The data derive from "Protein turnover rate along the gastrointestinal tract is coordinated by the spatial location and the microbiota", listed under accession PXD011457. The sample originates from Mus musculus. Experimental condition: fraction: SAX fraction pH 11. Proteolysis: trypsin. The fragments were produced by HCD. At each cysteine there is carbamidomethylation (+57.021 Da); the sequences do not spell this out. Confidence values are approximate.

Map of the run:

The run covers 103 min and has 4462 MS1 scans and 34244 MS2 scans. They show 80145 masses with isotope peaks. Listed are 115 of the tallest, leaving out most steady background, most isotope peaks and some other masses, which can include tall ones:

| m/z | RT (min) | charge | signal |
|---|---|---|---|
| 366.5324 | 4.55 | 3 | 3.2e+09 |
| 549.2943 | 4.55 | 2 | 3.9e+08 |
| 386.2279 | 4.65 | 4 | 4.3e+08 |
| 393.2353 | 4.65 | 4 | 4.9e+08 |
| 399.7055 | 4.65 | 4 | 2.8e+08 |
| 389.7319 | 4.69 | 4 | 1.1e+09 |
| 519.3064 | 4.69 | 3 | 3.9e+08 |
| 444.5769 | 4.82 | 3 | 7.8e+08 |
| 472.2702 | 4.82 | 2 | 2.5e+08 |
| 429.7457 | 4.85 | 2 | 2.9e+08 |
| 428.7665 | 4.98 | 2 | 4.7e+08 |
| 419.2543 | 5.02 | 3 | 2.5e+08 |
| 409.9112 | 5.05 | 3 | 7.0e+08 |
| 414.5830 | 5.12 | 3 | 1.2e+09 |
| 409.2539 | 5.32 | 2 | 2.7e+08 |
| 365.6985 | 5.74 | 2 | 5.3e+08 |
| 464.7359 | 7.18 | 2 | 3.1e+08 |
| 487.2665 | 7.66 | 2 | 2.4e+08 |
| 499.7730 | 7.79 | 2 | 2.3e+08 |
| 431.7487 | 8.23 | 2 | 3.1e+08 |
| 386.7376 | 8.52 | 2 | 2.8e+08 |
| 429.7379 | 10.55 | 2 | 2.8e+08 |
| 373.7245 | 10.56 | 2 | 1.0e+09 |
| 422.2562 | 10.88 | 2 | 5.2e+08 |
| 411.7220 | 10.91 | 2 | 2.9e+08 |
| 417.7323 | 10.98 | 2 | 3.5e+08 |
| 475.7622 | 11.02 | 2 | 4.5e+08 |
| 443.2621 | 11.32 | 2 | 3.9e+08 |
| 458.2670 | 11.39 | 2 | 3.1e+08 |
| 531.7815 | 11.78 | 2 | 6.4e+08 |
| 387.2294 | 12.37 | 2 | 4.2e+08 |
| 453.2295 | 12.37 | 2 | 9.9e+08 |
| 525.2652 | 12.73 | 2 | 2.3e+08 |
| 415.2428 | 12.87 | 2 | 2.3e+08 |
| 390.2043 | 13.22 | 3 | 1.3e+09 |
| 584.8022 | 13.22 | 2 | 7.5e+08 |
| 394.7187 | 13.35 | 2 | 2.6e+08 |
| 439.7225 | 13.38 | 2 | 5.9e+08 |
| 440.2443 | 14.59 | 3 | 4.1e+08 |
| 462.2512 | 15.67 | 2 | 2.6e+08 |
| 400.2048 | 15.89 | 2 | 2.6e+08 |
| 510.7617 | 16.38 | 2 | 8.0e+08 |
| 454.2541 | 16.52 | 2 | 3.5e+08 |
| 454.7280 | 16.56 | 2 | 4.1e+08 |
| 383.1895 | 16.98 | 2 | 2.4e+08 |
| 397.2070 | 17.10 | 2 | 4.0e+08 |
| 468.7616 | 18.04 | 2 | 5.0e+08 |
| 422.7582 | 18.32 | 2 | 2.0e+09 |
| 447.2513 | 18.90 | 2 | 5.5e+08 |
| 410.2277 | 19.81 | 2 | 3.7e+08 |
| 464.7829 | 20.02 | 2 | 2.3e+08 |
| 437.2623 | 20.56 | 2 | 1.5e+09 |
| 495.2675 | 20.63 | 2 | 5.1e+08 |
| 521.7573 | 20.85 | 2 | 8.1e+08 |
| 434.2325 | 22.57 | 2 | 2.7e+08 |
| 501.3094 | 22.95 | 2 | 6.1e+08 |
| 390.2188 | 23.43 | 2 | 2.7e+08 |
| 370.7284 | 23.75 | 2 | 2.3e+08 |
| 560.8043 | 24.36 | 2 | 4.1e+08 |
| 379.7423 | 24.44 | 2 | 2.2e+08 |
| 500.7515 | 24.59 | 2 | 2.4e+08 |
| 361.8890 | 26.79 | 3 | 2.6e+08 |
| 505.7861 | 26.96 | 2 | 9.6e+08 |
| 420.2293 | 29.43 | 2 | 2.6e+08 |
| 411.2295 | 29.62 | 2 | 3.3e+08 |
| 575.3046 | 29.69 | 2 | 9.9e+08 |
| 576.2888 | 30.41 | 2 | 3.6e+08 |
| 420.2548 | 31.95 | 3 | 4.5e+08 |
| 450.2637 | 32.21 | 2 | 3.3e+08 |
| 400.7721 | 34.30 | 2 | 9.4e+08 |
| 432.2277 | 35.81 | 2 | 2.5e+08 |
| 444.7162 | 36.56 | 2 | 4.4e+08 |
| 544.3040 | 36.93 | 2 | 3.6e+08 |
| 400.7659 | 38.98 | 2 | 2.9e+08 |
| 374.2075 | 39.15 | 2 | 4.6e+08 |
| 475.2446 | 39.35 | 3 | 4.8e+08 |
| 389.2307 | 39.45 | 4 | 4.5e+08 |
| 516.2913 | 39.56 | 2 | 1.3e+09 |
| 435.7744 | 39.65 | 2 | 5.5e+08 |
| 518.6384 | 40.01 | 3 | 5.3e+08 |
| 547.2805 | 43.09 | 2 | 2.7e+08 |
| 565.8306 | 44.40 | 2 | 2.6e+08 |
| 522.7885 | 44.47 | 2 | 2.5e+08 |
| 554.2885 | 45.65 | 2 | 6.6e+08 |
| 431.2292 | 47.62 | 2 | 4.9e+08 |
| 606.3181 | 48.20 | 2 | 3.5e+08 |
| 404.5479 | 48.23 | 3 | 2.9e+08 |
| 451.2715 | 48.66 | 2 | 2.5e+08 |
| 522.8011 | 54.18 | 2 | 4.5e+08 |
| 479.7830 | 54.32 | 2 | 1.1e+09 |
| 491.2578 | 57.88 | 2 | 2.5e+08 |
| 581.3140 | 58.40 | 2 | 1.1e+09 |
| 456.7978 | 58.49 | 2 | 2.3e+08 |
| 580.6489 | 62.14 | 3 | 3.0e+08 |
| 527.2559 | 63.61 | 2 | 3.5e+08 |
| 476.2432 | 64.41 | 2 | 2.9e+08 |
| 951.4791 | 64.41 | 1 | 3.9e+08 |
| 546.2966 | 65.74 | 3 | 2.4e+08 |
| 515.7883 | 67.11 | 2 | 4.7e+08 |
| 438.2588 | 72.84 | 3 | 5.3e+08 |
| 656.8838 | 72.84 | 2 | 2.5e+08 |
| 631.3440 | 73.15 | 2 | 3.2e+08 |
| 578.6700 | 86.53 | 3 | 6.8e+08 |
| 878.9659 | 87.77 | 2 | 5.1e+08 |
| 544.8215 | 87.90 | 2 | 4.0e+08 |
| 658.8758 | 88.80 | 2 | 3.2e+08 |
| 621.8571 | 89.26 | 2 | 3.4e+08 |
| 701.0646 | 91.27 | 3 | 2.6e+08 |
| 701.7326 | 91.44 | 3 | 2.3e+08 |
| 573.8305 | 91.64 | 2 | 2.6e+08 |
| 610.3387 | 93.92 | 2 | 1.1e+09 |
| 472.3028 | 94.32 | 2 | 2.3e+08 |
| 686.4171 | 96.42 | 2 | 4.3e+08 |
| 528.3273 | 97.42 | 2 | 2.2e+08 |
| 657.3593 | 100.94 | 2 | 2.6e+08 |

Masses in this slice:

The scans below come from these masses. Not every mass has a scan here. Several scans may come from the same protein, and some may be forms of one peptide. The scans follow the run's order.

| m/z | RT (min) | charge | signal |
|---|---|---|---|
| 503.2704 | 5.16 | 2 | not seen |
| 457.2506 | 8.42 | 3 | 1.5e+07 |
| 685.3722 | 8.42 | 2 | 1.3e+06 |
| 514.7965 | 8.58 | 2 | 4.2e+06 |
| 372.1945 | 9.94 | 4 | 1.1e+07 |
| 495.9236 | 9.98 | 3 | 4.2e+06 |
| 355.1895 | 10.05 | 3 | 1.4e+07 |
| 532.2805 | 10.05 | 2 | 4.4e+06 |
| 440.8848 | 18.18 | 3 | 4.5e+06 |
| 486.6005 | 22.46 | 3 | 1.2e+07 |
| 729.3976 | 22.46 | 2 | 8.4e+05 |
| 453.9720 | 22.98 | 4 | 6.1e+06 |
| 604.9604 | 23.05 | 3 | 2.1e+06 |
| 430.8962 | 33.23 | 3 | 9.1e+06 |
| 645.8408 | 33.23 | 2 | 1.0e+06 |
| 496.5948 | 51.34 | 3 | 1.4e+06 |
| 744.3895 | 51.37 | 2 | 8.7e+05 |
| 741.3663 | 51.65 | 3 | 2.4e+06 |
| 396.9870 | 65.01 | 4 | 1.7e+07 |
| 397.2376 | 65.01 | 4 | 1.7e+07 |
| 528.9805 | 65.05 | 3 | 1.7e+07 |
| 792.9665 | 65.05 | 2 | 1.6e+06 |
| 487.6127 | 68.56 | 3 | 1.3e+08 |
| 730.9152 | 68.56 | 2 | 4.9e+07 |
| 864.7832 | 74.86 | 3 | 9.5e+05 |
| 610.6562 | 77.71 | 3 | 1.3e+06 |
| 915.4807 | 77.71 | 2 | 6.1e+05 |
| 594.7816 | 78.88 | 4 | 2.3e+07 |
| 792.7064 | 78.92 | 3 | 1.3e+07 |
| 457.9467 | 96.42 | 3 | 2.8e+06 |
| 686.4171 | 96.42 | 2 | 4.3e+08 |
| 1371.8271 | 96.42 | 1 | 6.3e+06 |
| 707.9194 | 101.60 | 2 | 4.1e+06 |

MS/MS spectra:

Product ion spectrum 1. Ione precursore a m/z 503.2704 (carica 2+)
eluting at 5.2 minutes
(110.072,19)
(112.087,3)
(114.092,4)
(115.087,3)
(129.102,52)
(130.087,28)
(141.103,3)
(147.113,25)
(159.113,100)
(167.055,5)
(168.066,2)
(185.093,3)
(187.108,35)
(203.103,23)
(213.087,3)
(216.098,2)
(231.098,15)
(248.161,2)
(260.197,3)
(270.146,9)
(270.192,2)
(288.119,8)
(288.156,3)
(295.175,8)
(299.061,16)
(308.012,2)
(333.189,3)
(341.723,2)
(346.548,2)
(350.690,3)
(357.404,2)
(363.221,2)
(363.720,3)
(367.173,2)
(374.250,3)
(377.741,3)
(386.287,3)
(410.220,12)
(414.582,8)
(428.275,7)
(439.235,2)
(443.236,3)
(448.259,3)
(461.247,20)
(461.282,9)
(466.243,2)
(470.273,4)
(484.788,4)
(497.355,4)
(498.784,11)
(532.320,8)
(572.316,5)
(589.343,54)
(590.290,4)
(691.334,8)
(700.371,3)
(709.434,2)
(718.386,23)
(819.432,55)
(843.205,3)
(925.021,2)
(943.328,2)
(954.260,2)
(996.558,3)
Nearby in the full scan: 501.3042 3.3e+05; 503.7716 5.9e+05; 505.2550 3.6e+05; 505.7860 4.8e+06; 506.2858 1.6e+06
Candidates:
#1 SVTEGASARK (confident)
Fragment matches: 112.087 [imm(R-NH3)], 129.102 [y1-H2O], 130.087 [y1-NH3], 147.113 [y1], 159.113 [a2], 187.108 [b2], 203.103 [internal TE-CO], 213.087 [internal TE-H2O], 216.098 [internal GAS], 231.098 [internal TE], 270.146 [b3-H2O], 288.119 [internal TEG], 288.156 [b3], 295.175 [y6(2+)], 350.690 [y7-H2O(2+)], 374.250 [y3], 410.220 [y8(2+)], 461.282 [y4], 532.320 [y5], 572.316 [y6-NH3], 589.343 [y6], 700.371 [y7-H2O], 718.386 [y7], 819.432 [y8]

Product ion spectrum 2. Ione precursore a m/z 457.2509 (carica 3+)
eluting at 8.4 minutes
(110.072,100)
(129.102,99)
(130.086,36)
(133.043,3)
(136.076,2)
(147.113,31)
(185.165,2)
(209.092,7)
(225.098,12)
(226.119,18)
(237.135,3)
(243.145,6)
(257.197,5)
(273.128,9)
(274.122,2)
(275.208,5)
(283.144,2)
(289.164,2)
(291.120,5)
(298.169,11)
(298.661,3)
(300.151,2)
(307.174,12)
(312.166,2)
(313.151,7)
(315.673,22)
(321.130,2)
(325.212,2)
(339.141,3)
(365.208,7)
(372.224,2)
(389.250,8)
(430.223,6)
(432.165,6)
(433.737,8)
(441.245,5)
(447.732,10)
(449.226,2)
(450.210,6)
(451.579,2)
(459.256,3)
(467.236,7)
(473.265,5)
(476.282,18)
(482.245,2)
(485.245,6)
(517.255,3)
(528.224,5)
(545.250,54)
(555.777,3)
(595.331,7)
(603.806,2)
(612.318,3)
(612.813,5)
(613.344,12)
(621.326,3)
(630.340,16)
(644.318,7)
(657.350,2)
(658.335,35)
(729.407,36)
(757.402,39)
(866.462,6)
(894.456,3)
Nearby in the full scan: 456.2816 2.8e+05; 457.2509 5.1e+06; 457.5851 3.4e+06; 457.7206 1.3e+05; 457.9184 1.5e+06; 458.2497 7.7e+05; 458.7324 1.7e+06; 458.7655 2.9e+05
Candidates:
#1 LCRDLVHSNKK (confident)
Fragment matches: 110.072 [imm(H)], 129.102 [y1-H2O], 130.086 [y1-NH3], 133.043 [imm(C(cam))], 147.113 [y1], 225.098 [internal HS], 237.135 [internal VH], 243.145 [internal NK], 257.197 [y2-H2O], 273.128 [b4(2+)], 274.122 [b2], 275.208 [y2], 298.169 [y5-H2O(2+)], 298.661 [y5-NH3(2+)], 307.174 [y5(2+)], 321.130 [internal HSN-H2O], 339.141 [internal HSN], 372.224 [y3-NH3], 389.250 [y3], 430.223 [b3], 432.165 [internal CRD], 447.732 [b7(2+)], 451.579 [prec-NH3(3+)], 459.256 [y4-NH3], 467.236 [internal HSNK], 476.282 [y4], 482.245 [b8-H2O(2+)], 517.255 [a4], 528.224 [b4-NH3], 545.250 [b4], 595.331 [y5-H2O], 603.806 [b10-NH3(2+)], 612.318 [b10(2+)], 613.344 [y5], 630.340 [a5], 658.335 [b5], 729.407 [a6], 757.402 [b6], 866.462 [a7], 894.456 [b7]

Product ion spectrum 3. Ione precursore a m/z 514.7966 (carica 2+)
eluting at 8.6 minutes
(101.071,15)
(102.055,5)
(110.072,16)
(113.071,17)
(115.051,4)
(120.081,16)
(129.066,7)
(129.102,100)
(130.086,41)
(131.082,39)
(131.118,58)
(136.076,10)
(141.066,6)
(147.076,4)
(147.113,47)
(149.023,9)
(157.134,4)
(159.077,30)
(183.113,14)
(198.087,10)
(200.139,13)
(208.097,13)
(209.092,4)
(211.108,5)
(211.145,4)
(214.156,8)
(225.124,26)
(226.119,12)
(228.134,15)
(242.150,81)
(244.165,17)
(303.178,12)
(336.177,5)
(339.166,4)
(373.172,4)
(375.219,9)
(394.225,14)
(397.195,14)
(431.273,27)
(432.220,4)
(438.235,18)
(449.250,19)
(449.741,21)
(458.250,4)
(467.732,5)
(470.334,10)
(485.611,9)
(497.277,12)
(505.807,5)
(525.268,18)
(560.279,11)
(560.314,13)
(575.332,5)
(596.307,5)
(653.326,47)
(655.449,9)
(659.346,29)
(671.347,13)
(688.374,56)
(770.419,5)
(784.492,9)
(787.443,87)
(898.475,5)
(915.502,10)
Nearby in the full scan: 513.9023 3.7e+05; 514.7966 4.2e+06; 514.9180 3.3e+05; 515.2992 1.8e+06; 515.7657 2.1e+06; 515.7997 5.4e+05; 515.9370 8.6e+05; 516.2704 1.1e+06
Candidates:
#1 LQVQEQRK (confident)
Fragment matches: 101.071 [imm(Q)], 102.055 [imm(E)], 129.102 [y1-H2O], 130.086 [y1-NH3], 147.113 [y1], 200.139 [internal QV-CO], 214.156 [a2], 225.124 [b2-NH3], 228.134 [internal QV], 242.150 [b2], 336.177 [y5-NH3(2+)], 394.225 [y6(2+)], 431.273 [y3], 449.250 [y7-H2O(2+)], 449.741 [y7-NH3(2+)], 458.250 [y7(2+)], 560.314 [y4], 671.347 [y5-NH3], 688.374 [y5], 770.419 [y6-NH3], 787.443 [y6], 898.475 [y7-NH3], 915.502 [y7]
Looks chimeric with: DKEGKPLLK, charge 2, m/z 514.31; its peaks: 373.172 [b3], 470.334 [y4], 655.449 [y6], 784.492 [y7]

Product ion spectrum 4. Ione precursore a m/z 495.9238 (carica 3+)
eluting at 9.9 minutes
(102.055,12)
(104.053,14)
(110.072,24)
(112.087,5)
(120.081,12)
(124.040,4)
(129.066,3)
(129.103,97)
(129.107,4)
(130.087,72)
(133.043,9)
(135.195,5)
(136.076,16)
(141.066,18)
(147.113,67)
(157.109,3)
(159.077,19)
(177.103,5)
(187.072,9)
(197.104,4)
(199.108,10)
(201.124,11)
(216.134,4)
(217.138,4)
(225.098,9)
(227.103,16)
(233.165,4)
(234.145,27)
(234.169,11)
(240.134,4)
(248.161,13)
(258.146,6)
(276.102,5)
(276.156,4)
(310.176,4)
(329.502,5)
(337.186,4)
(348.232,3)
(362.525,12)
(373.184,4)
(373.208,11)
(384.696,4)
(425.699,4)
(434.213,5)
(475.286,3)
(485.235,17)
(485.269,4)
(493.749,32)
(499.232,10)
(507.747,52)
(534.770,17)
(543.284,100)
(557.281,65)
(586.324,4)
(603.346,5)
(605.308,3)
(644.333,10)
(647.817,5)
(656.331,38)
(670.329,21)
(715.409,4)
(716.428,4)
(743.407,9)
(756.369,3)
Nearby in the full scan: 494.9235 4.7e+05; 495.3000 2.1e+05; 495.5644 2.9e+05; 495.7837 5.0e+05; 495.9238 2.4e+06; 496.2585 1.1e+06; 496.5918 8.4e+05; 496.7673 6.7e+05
Candidates:
#1 RSESGHRGFVPEK (confident)
Fragment matches: 102.055 [imm(E)], 110.072 [imm(H)], 112.087 [imm(R-NH3)], 120.081 [imm(F)], 129.103 [y1-H2O], 130.087 [y1-NH3], 147.113 [y1], 199.108 [internal PE-CO], 227.103 [internal PE], 258.146 [y2-H2O], 276.156 [y2], 310.176 [y5(2+)], 373.184 [b3], 373.208 [y3], 425.699 [b8-NH3(2+)], 434.213 [b8(2+)], 485.269 [y8(2+)], 507.747 [b9(2+)], 557.281 [b10(2+)], 656.331 [y12-H2O(2+)], 670.329 [b12(2+)]

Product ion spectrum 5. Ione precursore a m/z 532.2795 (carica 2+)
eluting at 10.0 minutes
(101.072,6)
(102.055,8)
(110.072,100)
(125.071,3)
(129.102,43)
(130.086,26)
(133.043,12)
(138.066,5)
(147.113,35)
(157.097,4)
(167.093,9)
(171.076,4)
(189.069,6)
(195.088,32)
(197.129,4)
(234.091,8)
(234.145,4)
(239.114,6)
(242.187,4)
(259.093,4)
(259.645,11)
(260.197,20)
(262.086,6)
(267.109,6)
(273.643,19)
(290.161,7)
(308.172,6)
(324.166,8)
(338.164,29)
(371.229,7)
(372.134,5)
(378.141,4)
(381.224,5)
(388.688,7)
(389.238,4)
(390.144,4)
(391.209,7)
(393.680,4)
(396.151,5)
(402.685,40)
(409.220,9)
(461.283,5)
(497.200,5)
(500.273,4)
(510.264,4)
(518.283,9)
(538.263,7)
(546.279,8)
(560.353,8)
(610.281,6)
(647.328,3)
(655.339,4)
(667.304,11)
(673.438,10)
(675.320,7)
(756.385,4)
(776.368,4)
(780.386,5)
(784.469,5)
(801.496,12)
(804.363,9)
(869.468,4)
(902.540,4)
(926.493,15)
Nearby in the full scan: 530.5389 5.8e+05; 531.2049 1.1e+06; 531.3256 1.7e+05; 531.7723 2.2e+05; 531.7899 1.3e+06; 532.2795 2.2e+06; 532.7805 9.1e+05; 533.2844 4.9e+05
Candidates:
#1 HGLTHEELK (confident)
Fragment matches: 102.055 [imm(E)], 110.072 [imm(H)], 129.102 [y1-H2O], 130.086 [y1-NH3], 147.113 [y1], 167.093 [a2], 195.088 [b2], 239.114 [internal TH], 242.187 [y2-H2O], 259.093 [internal EE], 259.645 [y4(2+)], 260.197 [y2], 267.109 [internal HE], 273.643 [b5(2+)], 290.161 [b3-H2O], 308.172 [b3], 338.164 [b6(2+)], 371.229 [y3-H2O], 378.141 [internal HEE-H2O], 381.224 [a4], 389.238 [y3], 391.209 [b4-H2O], 393.680 [b7-H2O(2+)], 396.151 [internal HEE], 402.685 [b7(2+)], 409.220 [b4], 497.200 [internal THEE], 500.273 [y4-H2O], 518.283 [y4], 546.279 [b5], 647.328 [a6], 655.339 [y5], 675.320 [b6], 756.385 [y6], 776.368 [a7], 804.363 [b7], 869.468 [y7], 926.493 [y8]

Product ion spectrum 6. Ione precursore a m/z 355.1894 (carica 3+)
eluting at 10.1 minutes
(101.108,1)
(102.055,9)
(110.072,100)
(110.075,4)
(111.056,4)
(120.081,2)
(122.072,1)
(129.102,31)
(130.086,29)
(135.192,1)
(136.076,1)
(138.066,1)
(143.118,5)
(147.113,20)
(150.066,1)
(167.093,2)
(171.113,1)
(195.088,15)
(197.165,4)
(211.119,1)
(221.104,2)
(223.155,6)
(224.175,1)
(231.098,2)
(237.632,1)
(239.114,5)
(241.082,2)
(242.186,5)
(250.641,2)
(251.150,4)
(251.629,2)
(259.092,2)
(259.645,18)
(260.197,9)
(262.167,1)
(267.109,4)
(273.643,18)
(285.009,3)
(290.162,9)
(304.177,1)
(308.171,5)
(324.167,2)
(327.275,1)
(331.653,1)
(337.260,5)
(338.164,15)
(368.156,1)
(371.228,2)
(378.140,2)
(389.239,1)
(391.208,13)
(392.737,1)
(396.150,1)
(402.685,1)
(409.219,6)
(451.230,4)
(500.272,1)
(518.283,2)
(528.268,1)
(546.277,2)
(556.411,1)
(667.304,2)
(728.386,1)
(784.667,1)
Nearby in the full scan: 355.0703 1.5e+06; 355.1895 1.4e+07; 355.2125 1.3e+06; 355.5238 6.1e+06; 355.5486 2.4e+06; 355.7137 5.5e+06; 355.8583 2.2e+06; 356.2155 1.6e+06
Same neutral mass as scan 5, at another charge and at about the same time. Shared peaks include scan 5's b5(2+), b6(2+), b7(2+), y1, y2, y3, y4 and y4(2+).
Candidates:
#1 HGLTHEELK (confident)
Fragment matches: 101.108 [imm(K)], 102.055 [imm(E)], 110.072 [imm(H)], 129.102 [y1-H2O], 130.086 [y1-NH3], 143.118 [internal GL-CO], 147.113 [y1], 167.093 [a2], 171.113 [internal GL], 195.088 [b2], 211.119 [internal TH-CO], 221.104 [internal TH-H2O], 231.098 [internal EE-CO], 239.114 [internal TH], 241.082 [internal EE-H2O], 242.186 [y2-H2O], 250.641 [y4-H2O(2+)], 259.092 [internal EE], 259.645 [y4(2+)], 260.197 [y2], 267.109 [internal HE], 273.643 [b5(2+)], 290.162 [b3-H2O], 308.171 [b3], 338.164 [b6(2+)], 368.156 [internal THE], 371.228 [y3-H2O], 378.140 [internal HEE-H2O], 389.239 [y3], 391.208 [b4-H2O], 396.150 [internal HEE], 402.685 [b7(2+)], 409.219 [b4], 500.272 [y4-H2O], 518.283 [y4], 528.268 [b5-H2O], 546.277 [b5]

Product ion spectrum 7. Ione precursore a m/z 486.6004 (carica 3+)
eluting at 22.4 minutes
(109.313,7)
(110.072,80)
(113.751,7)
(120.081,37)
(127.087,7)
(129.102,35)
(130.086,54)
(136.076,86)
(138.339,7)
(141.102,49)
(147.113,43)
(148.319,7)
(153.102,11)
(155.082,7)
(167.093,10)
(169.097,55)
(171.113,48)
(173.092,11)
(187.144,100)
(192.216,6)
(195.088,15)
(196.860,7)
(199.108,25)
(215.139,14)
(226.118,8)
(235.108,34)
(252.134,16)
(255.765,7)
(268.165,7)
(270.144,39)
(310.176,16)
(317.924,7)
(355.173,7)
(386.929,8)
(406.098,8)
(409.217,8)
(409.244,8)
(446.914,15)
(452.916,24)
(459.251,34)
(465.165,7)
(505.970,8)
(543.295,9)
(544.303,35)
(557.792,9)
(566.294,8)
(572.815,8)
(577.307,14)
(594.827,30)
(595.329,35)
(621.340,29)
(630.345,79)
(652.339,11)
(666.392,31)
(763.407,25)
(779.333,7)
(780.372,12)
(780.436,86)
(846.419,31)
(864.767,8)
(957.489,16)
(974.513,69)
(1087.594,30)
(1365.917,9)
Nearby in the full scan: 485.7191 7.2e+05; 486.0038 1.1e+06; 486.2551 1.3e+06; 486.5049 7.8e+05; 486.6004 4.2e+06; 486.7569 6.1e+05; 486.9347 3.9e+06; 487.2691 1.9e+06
Candidates:
#1 TPATLGHNTRVYK (confident)
Fragment matches: 110.072 [imm(H)], 129.102 [y1-H2O], 130.086 [y1-NH3], 136.076 [imm(Y)], 141.102 [internal PA-CO], 147.113 [y1], 155.082 [internal AT-H2O], 167.093 [internal GH-CO], 169.097 [internal PA], 171.113 [a2], 173.092 [internal AT], 187.144 [internal TL-CO], 195.088 [internal GH], 199.108 [b2], 215.139 [internal TL], 252.134 [b3-H2O], 270.144 [b3], 310.176 [y2], 409.217 [internal TLGH], 409.244 [y3], 452.916 [y12(3+)], 459.251 [y7(2+)], 544.303 [y9(2+)], 566.294 [b11-NH3(2+)], 577.307 [internal PATLGH], 594.827 [y10(2+)], 595.329 [y10(2+) 13C], 621.340 [y11-H2O(2+)], 630.345 [y11(2+)], 666.392 [y5], 763.407 [y6-NH3], 780.436 [y6], 957.489 [y8-NH3], 974.513 [y8], 1087.594 [y9]

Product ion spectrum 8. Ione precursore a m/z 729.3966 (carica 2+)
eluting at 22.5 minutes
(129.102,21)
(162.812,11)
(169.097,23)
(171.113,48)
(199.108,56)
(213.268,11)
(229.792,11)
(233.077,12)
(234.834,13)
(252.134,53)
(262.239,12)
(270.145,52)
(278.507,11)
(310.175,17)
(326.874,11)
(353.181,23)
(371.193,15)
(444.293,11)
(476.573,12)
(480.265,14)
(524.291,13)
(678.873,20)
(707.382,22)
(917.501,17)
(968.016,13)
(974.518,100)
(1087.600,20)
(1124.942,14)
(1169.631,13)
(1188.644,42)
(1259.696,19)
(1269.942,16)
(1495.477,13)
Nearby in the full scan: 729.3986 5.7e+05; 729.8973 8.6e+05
The same neutral mass as scan 7, at another charge and at about the same time. The peaks in common include that scan's b2, b3, y2, y8 and y9.
Candidates:
#1 TPATLGHNTRVYK (confident)
Fragment matches: 129.102 [y1-H2O], 169.097 [internal PA], 171.113 [a2], 199.108 [b2], 252.134 [b3-H2O], 270.145 [b3], 310.175 [y2], 353.181 [b4-H2O], 371.193 [b4], 678.873 [y12(2+)], 917.501 [y7], 974.518 [y8], 1087.600 [y9], 1188.644 [y10], 1259.696 [y11]

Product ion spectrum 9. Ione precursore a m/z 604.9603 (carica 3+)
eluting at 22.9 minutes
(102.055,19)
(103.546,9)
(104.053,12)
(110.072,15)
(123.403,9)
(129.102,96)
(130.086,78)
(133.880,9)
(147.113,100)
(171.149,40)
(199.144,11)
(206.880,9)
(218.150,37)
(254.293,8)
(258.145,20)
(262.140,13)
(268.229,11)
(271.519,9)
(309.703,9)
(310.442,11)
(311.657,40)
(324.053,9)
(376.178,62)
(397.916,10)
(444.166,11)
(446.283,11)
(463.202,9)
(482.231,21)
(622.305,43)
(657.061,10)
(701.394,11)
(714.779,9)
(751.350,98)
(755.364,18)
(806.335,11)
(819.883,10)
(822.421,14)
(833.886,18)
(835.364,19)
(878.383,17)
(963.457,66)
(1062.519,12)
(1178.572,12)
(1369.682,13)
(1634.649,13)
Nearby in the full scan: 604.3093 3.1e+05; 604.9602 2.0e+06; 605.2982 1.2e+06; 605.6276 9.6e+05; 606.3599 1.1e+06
Candidates:
#1 HRDAAAEVPSRDTMEK (fairly confident)
Fragment matches: 102.055 [imm(E)], 104.053 [imm(M)], 110.072 [imm(H)], 129.102 [y1-H2O], 130.086 [y1-NH3], 147.113 [y1], 258.145 [y2-H2O], 311.657 [b6(2+)], 376.178 [b7(2+)], 463.202 [b4-NH3], 482.231 [y8(2+)], 622.305 [b6], 751.350 [b7], 833.886 [b15(2+)], 963.457 [y8], 1062.519 [y9]

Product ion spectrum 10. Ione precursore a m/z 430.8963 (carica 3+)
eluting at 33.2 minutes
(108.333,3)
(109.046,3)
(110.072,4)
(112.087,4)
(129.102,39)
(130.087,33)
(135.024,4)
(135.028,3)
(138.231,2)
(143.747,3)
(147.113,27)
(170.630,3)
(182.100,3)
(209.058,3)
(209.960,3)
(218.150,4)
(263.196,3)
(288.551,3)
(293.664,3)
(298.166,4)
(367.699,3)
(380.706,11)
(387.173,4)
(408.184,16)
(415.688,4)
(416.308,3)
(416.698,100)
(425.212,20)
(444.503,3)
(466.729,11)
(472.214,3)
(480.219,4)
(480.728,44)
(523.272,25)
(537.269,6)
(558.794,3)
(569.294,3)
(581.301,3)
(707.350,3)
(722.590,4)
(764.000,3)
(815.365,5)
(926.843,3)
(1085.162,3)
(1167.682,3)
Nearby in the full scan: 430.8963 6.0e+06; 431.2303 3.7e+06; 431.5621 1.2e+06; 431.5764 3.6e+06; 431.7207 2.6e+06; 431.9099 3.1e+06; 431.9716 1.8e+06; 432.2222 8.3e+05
Candidates:
#1 RWSRMDQLAK (confident)
Fragment matches: 112.087 [imm(R-NH3)], 129.102 [y1-H2O], 130.087 [y1-NH3], 147.113 [y1], 218.150 [y2], 293.664 [b4(2+)], 408.184 [b6-NH3(2+)], 416.698 [b6(2+)], 472.214 [b7-NH3(2+)], 480.728 [b7(2+)], 537.269 [b8(2+)], 569.294 [b4-NH3], 815.365 [b6-NH3]

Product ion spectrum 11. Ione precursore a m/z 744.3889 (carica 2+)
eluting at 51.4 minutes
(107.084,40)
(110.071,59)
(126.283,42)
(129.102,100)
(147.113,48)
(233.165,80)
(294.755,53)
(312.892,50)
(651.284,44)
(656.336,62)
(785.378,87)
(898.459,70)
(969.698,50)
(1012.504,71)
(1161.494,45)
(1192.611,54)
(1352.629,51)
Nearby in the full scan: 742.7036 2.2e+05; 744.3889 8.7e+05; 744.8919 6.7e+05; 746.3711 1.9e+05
Candidates:
#1 LRAAEDELNIESK (fairly confident)
Fragment matches: 129.102 [y1-H2O], 147.113 [y1], 656.336 [b6], 785.378 [b7], 898.459 [b8], 1012.504 [b9]

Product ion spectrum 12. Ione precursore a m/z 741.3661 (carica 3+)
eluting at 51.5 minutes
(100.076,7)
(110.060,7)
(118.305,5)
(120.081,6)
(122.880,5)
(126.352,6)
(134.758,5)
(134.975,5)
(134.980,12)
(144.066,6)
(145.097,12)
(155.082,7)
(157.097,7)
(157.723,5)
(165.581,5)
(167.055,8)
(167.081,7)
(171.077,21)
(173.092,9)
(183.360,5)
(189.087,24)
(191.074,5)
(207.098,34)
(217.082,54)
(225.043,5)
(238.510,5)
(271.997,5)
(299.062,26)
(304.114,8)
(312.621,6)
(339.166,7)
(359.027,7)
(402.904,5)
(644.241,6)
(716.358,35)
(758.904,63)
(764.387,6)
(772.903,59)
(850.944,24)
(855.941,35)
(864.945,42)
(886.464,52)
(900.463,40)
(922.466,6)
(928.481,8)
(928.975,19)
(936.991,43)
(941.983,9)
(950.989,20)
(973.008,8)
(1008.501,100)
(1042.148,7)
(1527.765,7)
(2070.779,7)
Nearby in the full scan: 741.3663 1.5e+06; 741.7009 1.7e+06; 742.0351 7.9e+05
Candidates:
#1 ATSQSSIRQRCVGLPSATDTS (fairly confident)
Fragment matches: 145.097 [a2], 155.082 [b2-H2O], 157.097 [internal VG], 173.092 [b2], 189.087 [y2-H2O], 207.098 [y2], 217.082 [internal TD], 304.114 [y3-H2O], 716.358 [b13(2+)], 764.387 [b14-NH3(2+)], 772.903 [b14(2+)], 855.941 [b16-H2O(2+)], 864.945 [b16(2+)], 900.463 [b17(2+)], 941.983 [b18-H2O(2+)], 950.989 [b18(2+)], 1008.501 [b19(2+)], 1527.765 [b14-NH3]

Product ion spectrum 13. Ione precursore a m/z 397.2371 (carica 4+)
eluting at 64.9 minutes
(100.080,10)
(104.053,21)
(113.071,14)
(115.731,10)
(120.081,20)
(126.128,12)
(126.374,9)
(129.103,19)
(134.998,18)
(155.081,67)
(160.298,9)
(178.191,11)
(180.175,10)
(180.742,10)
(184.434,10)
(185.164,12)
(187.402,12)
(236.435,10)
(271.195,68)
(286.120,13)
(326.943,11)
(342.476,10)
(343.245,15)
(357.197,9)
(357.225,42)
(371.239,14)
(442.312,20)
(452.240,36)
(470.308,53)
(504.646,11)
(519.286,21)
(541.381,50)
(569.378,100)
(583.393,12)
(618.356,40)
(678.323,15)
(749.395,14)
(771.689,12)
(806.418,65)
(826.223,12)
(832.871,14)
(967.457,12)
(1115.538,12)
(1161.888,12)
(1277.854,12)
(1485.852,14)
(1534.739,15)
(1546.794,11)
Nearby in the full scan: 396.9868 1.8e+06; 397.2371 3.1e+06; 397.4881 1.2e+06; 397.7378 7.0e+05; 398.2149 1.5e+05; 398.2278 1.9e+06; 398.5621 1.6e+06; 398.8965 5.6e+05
Candidates:
#1 VTRLVLPGMVERSK as its M+1 isotope (confident)
Fragment matches: 104.053 [imm(M)], 129.103 [y1-H2O], 286.120 [internal PGM], 357.225 [b3], 371.239 [internal TRL], 442.312 [a4], 452.240 [y8(2+)], 470.308 [b4], 519.286 [y4], 541.381 [a5], 569.378 [b5], 618.356 [y5], 749.395 [y6], 806.418 [y7], 1485.852 [y13]

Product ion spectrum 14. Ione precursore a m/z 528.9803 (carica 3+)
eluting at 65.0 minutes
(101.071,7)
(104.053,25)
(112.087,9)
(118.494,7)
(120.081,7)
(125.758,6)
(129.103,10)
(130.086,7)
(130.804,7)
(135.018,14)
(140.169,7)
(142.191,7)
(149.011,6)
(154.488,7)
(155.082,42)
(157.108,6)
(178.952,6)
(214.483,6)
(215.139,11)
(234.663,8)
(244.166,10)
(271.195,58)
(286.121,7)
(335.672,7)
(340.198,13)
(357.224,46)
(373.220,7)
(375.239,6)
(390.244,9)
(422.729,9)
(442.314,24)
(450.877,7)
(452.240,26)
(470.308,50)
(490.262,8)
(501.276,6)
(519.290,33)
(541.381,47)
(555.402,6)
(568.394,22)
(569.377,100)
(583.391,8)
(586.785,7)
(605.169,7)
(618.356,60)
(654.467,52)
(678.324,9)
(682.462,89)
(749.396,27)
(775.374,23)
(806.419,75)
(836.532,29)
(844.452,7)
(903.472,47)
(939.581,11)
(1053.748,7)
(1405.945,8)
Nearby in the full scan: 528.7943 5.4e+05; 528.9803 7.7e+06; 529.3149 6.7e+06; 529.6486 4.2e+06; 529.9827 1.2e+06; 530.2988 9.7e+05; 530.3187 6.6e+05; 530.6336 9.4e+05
Candidates:
#1 VTRLVLPGMVERSK (confident)
Fragment matches: 104.053 [imm(M)], 112.087 [imm(R-NH3)], 129.103 [y1-H2O], 130.086 [y1-NH3], 155.082 [internal PG], 286.121 [internal PGM], 340.198 [b3-NH3], 357.224 [b3], 373.220 [y3-NH3], 390.244 [y3], 442.314 [a4], 452.240 [y8(2+)], 470.308 [b4], 501.276 [y4-H2O], 519.290 [y4], 541.381 [a5], 569.377 [b5], 618.356 [y5], 654.467 [a6], 682.462 [b6], 749.396 [y6], 806.419 [y7], 836.532 [b8], 903.472 [y8]

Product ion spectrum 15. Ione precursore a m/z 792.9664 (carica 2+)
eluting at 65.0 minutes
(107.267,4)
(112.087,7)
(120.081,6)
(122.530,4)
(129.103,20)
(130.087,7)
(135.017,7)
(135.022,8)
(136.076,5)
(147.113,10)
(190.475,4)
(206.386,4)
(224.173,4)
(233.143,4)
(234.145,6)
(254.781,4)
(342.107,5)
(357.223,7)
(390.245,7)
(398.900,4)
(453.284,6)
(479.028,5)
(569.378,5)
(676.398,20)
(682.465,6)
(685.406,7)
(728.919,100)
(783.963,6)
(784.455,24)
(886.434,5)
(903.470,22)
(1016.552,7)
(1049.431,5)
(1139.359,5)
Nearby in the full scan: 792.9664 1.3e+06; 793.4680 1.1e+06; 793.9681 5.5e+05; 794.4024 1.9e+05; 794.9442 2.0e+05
Same neutral mass as scan 14, at another charge and at about the same time. Recurring here: scan 14's b3, b5, b6, y3 and y8.
Candidates:
#1 VTRLVLPGMVERSK (fairly confident)
Fragment matches: 112.087 [imm(R-NH3)], 129.103 [y1-H2O], 130.087 [y1-NH3], 147.113 [y1], 234.145 [y2], 357.223 [b3], 390.245 [y3], 453.284 [b4-NH3], 569.378 [b5], 676.398 [b12(2+)], 682.465 [b6], 783.963 [prec-H2O(2+)], 784.455 [prec-NH3(2+)], 886.434 [y8-NH3], 903.470 [y8], 1016.552 [y9]

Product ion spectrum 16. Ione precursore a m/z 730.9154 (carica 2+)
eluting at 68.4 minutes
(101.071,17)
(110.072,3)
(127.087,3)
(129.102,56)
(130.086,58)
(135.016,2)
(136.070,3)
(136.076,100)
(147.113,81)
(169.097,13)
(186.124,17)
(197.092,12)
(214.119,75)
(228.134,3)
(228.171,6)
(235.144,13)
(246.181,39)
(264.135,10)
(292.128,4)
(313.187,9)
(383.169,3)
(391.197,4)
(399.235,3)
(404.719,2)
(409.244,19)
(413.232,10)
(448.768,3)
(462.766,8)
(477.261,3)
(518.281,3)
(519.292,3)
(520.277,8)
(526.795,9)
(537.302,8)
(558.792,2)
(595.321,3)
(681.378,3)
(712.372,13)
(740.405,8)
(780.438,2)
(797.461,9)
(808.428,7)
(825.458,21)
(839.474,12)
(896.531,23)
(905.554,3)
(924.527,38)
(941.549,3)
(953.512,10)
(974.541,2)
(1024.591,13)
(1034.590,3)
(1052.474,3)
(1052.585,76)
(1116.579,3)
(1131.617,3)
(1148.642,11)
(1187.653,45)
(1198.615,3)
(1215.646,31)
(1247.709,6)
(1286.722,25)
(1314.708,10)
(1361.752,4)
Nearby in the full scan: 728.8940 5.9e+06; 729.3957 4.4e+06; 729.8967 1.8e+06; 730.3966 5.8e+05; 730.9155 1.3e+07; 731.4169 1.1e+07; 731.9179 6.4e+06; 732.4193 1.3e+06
Candidates:
#1 VNVNERLVQYVK (confident)
Fragment matches: 101.071 [imm(Q)], 129.102 [y1-H2O], 130.086 [y1-NH3], 136.076 [imm(Y)], 147.113 [y1], 186.124 [a2], 197.092 [b2-NH3], 214.119 [b2], 228.134 [internal VQ], 228.171 [y2-H2O], 246.181 [y2], 264.135 [internal QY-CO], 292.128 [internal QY], 313.187 [b3], 391.197 [internal VQY], 399.235 [internal ERL], 404.719 [b7-NH3(2+)], 409.244 [y3], 413.232 [b7(2+)], 462.766 [b8(2+)], 518.281 [b9-NH3(2+)], 519.292 [y4-H2O], 520.277 [y4-NH3], 526.795 [b9(2+)], 537.302 [y4], 681.378 [y11(2+)], 712.372 [b6], 797.461 [a7], 808.428 [b7-NH3], 825.458 [b7], 896.531 [a8], 905.554 [y7], 924.527 [b8], 1024.591 [a9], 1034.590 [y8], 1052.585 [b9], 1131.617 [y9-NH3], 1148.642 [y9], 1187.653 [a10], 1198.615 [b10-NH3], 1215.646 [b10], 1247.709 [y10], 1286.722 [a11], 1314.708 [b11], 1361.752 [y11]

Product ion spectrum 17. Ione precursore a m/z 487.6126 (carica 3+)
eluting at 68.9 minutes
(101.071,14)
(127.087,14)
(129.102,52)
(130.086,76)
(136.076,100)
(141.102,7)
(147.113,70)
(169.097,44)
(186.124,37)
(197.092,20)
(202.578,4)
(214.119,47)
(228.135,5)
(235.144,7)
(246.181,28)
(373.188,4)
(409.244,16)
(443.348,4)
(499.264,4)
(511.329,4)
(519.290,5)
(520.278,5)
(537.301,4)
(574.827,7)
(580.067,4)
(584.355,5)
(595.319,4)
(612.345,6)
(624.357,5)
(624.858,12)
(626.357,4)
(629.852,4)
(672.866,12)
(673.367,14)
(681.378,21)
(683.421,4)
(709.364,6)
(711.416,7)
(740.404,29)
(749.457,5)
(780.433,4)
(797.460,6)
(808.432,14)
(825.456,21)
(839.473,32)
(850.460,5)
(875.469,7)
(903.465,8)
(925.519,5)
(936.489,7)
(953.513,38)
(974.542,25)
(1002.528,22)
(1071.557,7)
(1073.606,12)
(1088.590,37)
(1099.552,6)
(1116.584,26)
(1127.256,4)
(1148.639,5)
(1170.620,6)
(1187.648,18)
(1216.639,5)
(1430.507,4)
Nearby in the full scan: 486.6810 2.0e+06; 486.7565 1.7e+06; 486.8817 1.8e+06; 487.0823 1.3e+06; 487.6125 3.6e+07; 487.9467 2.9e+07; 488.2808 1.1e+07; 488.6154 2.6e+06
The same neutral mass as scan 16, at another charge and at about the same time. Shared peaks include that scan's b2, b7, y1, y2, y3, y4, y9 and y11(2+).
Candidates:
#1 VNVNERLVQYVK (confident)
Fragment matches: 101.071 [imm(Q)], 129.102 [y1-H2O], 130.086 [y1-NH3], 136.076 [imm(Y)], 147.113 [y1], 186.124 [a2], 197.092 [b2-NH3], 214.119 [b2], 228.135 [internal VQ], 246.181 [y2], 409.244 [y3], 499.264 [internal VNER], 519.290 [y4-H2O], 520.278 [y4-NH3], 537.301 [y4], 574.827 [y9(2+)], 624.357 [y10(2+)], 672.866 [y11-NH3(2+)], 673.367 [y11-NH3(2+) 13C], 681.378 [y11(2+)], 749.457 [y6], 797.460 [a7], 808.432 [b7-NH3], 825.456 [b7], 1148.639 [y9]

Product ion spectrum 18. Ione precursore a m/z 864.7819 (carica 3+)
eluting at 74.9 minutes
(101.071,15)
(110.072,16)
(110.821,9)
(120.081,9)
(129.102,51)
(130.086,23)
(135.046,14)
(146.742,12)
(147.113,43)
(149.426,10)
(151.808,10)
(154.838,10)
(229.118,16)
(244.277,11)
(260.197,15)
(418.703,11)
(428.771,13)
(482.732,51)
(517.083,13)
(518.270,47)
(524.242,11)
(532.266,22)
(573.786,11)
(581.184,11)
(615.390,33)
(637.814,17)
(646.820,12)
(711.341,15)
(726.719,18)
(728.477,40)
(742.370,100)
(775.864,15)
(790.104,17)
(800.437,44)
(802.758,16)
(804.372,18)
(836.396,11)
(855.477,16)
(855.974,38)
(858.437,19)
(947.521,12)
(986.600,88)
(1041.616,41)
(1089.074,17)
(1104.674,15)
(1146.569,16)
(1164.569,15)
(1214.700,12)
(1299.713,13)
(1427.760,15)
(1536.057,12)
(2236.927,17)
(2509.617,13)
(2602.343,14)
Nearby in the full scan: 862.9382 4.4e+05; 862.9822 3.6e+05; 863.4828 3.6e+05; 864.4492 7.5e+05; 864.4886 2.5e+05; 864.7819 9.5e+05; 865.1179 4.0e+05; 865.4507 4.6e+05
Candidates:
#1 ADLDHQRQVTQEEGQQLARQLK as its M+1 isotope (confident)
Fragment matches: 101.071 [imm(Q)], 110.072 [imm(H)], 129.102 [y1-H2O], 130.086 [y1-NH3], 147.113 [y1], 229.118 [internal DL], 260.197 [y2], 418.703 [b7(2+)], 428.771 [y7(2+)], 482.732 [b8(2+)], 532.266 [b9(2+)], 573.786 [b10-H2O(2+)], 615.390 [y5], 637.814 [b11-H2O(2+)], 646.820 [b11(2+)], 711.341 [b12(2+)], 728.477 [y6], 775.864 [b13(2+)], 804.372 [b14(2+)], 836.396 [b7], 858.437 [prec-H2O(3+)], 947.521 [y16-H2O(2+)], 1041.616 [y9], 1089.074 [y18(2+)], 1146.569 [b10-H2O], 1164.569 [b10], 1427.760 [y12]

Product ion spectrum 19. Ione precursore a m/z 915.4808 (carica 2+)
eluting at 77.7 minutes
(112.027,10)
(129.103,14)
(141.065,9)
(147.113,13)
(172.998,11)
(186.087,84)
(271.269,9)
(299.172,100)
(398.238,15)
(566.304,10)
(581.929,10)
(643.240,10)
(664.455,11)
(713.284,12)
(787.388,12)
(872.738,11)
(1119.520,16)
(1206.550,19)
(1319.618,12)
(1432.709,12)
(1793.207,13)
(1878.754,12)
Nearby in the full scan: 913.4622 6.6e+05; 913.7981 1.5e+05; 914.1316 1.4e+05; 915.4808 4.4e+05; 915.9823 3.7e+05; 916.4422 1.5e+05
Candidates:
#1 ANLVLLSGANEGRCDLK (fairly confident)
Fragment matches: 129.103 [y1-H2O], 147.113 [y1], 186.087 [b2], 299.172 [b3], 398.238 [b4], 1119.520 [y10], 1206.550 [y11], 1319.618 [y12], 1432.709 [y13]

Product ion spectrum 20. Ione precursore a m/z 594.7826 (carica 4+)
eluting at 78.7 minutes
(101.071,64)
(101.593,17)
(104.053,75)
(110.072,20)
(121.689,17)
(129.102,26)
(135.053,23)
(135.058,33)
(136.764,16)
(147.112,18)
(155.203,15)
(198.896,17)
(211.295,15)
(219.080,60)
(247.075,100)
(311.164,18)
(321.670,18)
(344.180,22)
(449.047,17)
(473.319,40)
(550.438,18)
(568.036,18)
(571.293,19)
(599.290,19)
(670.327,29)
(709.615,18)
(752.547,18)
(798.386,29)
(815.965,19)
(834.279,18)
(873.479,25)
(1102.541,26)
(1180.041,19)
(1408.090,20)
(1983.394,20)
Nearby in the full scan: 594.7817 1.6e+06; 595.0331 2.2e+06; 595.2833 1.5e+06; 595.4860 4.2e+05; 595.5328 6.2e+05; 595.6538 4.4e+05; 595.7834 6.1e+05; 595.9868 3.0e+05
Candidates:
#1 NQREAAQMDMVNDGVEDLRGK (fairly confident)
Fragment matches: 101.071 [imm(Q)], 104.053 [imm(M)], 129.102 [y1-H2O], 147.112 [y1], 473.319 [y4], 571.293 [a5], 599.290 [b5], 670.327 [b6], 798.386 [b7], 873.479 [y8], 1102.541 [y10]

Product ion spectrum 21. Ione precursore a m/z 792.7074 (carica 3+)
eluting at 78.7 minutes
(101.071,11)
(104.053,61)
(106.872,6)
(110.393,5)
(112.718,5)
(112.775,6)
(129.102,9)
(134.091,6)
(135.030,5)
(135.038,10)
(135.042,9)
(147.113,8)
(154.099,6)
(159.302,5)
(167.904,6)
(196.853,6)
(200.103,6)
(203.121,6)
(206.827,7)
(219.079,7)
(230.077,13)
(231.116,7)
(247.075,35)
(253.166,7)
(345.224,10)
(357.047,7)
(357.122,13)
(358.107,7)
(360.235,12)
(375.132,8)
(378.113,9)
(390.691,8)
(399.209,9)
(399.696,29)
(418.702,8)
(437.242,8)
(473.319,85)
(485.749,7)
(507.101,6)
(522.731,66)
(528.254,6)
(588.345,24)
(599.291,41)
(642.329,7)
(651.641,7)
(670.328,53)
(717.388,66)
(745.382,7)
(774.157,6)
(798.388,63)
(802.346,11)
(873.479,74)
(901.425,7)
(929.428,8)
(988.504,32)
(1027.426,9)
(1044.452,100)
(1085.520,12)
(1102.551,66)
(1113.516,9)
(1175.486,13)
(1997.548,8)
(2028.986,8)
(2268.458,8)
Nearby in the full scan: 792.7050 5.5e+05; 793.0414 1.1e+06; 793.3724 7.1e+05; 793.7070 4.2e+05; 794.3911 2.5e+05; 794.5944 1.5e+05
Same neutral mass as scan 20, in a different charge state and at about the same time. Shared peaks include that scan's b5, b6, b7, y1, y4, y8 and y10.
Candidates:
#1 NQREAAQMDMVNDGVEDLRGK (confident)
Fragment matches: 101.071 [imm(Q)], 104.053 [imm(M)], 129.102 [y1-H2O], 147.113 [y1], 200.103 [internal AQ], 203.121 [internal MV-CO], 219.079 [internal MD-CO], 230.077 [internal ND], 231.116 [internal MV], 247.075 [internal MD], 360.235 [y3], 375.132 [internal QMD], 378.113 [internal MDM], 390.691 [b7-H2O(2+)], 399.209 [b3], 399.696 [b7(2+)], 437.242 [y8(2+)], 473.319 [y4], 485.749 [y9-H2O(2+)], 522.731 [b9(2+)], 528.254 [b4], 588.345 [y5], 599.291 [b5], 642.329 [a6], 670.328 [b6], 717.388 [y6], 798.388 [b7], 873.479 [y8], 901.425 [a8], 929.428 [b8], 988.504 [y9], 1027.426 [b9-NH3], 1044.452 [b9], 1085.520 [y10-NH3], 1102.551 [y10], 1175.486 [b10]

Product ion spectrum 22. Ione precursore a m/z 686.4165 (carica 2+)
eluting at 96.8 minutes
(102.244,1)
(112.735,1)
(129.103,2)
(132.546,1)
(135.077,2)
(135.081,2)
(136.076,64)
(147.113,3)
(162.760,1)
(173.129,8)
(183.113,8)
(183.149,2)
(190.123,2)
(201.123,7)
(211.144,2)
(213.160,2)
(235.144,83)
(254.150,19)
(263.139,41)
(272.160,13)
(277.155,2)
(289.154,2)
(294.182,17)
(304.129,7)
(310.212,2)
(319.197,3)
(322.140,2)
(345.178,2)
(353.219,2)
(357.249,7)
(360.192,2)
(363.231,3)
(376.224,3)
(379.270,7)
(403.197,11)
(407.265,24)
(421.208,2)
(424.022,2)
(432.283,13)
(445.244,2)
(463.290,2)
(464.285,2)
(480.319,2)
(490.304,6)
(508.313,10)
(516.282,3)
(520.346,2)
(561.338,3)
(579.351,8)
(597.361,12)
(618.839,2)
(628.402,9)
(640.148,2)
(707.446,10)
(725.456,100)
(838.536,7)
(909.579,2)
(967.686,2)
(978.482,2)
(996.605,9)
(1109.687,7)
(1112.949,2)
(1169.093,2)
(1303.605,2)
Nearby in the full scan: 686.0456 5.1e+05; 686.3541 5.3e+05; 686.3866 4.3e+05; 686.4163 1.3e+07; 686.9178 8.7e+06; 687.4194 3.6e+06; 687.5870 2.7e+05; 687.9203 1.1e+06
Candidates:
#1 YVISAIPPVLTAK (confident)
Fragment matches: 129.103 [y1-H2O], 136.076 [imm(Y)], 147.113 [y1], 183.149 [internal IP-CO], 201.123 [y2-NH3], 211.144 [internal IP], 213.160 [internal VI], 235.144 [a2], 254.150 [internal ISA-H2O], 263.139 [b2], 272.160 [internal ISA], 294.182 [internal PPV], 310.212 [internal PVL], 319.197 [y3], 363.231 [y7(2+)], 376.224 [b3], 407.265 [internal IPPV], 432.283 [y4], 445.244 [b4-H2O], 508.313 [internal PPVLT], 516.282 [b5-H2O], 579.351 [internal PPVLTA], 628.402 [y6], 707.446 [y7-H2O], 725.456 [y7], 838.536 [y8], 909.579 [y9], 996.605 [y10], 1109.687 [y11]

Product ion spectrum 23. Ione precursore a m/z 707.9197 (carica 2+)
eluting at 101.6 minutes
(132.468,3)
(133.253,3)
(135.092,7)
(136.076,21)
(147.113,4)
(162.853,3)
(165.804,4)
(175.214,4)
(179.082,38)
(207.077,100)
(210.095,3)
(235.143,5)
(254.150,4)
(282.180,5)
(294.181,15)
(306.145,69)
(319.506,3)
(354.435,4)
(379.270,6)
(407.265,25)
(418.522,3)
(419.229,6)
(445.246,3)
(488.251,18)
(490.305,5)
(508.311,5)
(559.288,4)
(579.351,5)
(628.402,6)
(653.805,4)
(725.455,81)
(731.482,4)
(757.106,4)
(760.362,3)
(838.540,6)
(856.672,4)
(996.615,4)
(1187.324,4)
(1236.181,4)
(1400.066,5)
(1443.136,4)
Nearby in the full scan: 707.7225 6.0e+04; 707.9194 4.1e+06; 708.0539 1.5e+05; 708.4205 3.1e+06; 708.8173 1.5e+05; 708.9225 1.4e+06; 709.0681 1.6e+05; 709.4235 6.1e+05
Compared with scan 22, this peptide measures about 43.01 Da heavier. The peaks in common include scan 22's y1, y6, y7, y8 and y10. Shifted by that mass: scan 22's b2 to 306.145, b3 to 419.229.
Candidates:
#1 [+43.0058]-YVISAIPPVLTAK (fairly confident)
Fragment matches: 136.076 [imm(Y)], 147.113 [y1], 179.082 [a1], 207.077 [b1], 282.180 [internal AIP], 294.181 [internal PPV], 306.145 [b2], 407.265 [internal IPPV], 419.229 [b3], 488.251 [b4-H2O], 508.311 [internal PPVLT], 559.288 [b5-H2O], 579.351 [internal PPVLTA], 628.402 [y6], 725.455 [y7], 838.540 [y8], 996.615 [y10]

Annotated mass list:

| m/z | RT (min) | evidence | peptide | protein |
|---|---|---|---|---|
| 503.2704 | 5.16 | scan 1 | SVTEGASARK | Cdc73 |
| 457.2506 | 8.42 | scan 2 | LCRDLVHSNKK | Thrap3 |
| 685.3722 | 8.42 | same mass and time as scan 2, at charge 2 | LCRDLVHSNKK | Thrap3 |
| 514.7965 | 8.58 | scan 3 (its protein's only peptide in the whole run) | LQVQEQRK | Tmem9b (or a close relative) (rests on one peptide) |
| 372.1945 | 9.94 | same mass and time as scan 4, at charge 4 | RSESGHRGFVPEK | Thrap3 |
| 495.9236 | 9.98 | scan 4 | RSESGHRGFVPEK | Thrap3 |
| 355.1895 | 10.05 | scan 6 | HGLTHEELK | Thrap3 |
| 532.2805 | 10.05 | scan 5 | HGLTHEELK | Thrap3 |
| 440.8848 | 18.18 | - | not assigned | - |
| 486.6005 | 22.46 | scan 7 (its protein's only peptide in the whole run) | TPATLGHNTRVYK | Ugt2b17 (rests on one peptide) |
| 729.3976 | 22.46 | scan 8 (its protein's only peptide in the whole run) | TPATLGHNTRVYK | Ugt2b17 (rests on one peptide) |
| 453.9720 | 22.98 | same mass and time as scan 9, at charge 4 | HRDAAAEVPSRDTMEK | Chga |
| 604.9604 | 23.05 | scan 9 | HRDAAAEVPSRDTMEK | Chga |
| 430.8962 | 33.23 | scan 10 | RWSRMDQLAK | Chga |
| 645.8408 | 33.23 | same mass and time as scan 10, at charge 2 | RWSRMDQLAK | Chga |
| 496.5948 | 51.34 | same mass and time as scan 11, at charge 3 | LRAAEDELNIESK | Spg7 |
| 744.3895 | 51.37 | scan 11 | LRAAEDELNIESK | Spg7 |
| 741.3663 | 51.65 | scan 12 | ATSQSSIRQRCVGLPSATDTS | Tmx1 |
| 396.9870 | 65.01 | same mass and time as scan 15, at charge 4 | VTRLVLPGMVERSK | Hsd17b12 |
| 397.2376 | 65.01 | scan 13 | VTRLVLPGMVERSK as its M+1 isotope | Hsd17b12 |
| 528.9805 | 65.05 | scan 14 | VTRLVLPGMVERSK | Hsd17b12 |
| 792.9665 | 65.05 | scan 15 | VTRLVLPGMVERSK | Hsd17b12 |
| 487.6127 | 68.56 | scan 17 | VNVNERLVQYVK | Maoa |
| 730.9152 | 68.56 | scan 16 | VNVNERLVQYVK | Maoa |
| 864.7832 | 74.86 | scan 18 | ADLDHQRQVTQEEGQQLARQLK as its M+1 isotope | Rras2 |
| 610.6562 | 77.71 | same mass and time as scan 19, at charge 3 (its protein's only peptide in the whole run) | ANLVLLSGANEGRCDLK | Nrdc (rests on one peptide) |
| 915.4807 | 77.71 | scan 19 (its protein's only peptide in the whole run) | ANLVLLSGANEGRCDLK | Nrdc (rests on one peptide) |
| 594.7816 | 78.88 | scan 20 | NQREAAQMDMVNDGVEDLRGK | Gstp1 |
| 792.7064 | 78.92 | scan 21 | NQREAAQMDMVNDGVEDLRGK | Gstp1 |
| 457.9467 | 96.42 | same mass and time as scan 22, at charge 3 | YVISAIPPVLTAK | Maoa |
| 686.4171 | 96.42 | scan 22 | YVISAIPPVLTAK | Maoa |
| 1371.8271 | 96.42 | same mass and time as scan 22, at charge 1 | YVISAIPPVLTAK | Maoa |
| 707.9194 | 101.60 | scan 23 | [+43.0058]-YVISAIPPVLTAK | Maoa |

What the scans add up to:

- Scans 2, 4, 5 and 6: 3 peptides of Thyroid hormone receptor-associated protein 3 (Thrap3, Q569Z6). These scans cover residues 504-516, 590-600 and 686-694 of its 951 residues.
- Scans 9 and 10: 2 peptides of Chromogranin-A (Chga, P26339). These scans cover residues 137-152 and 357-366 of its 463 residues.
- Scans 16, 17, 22 and 23: 2 peptides of Amine oxidase [flavin-containing] A (Maoa, Q64133). These scans cover residues 91-102 and 268-280 of its 526 residues.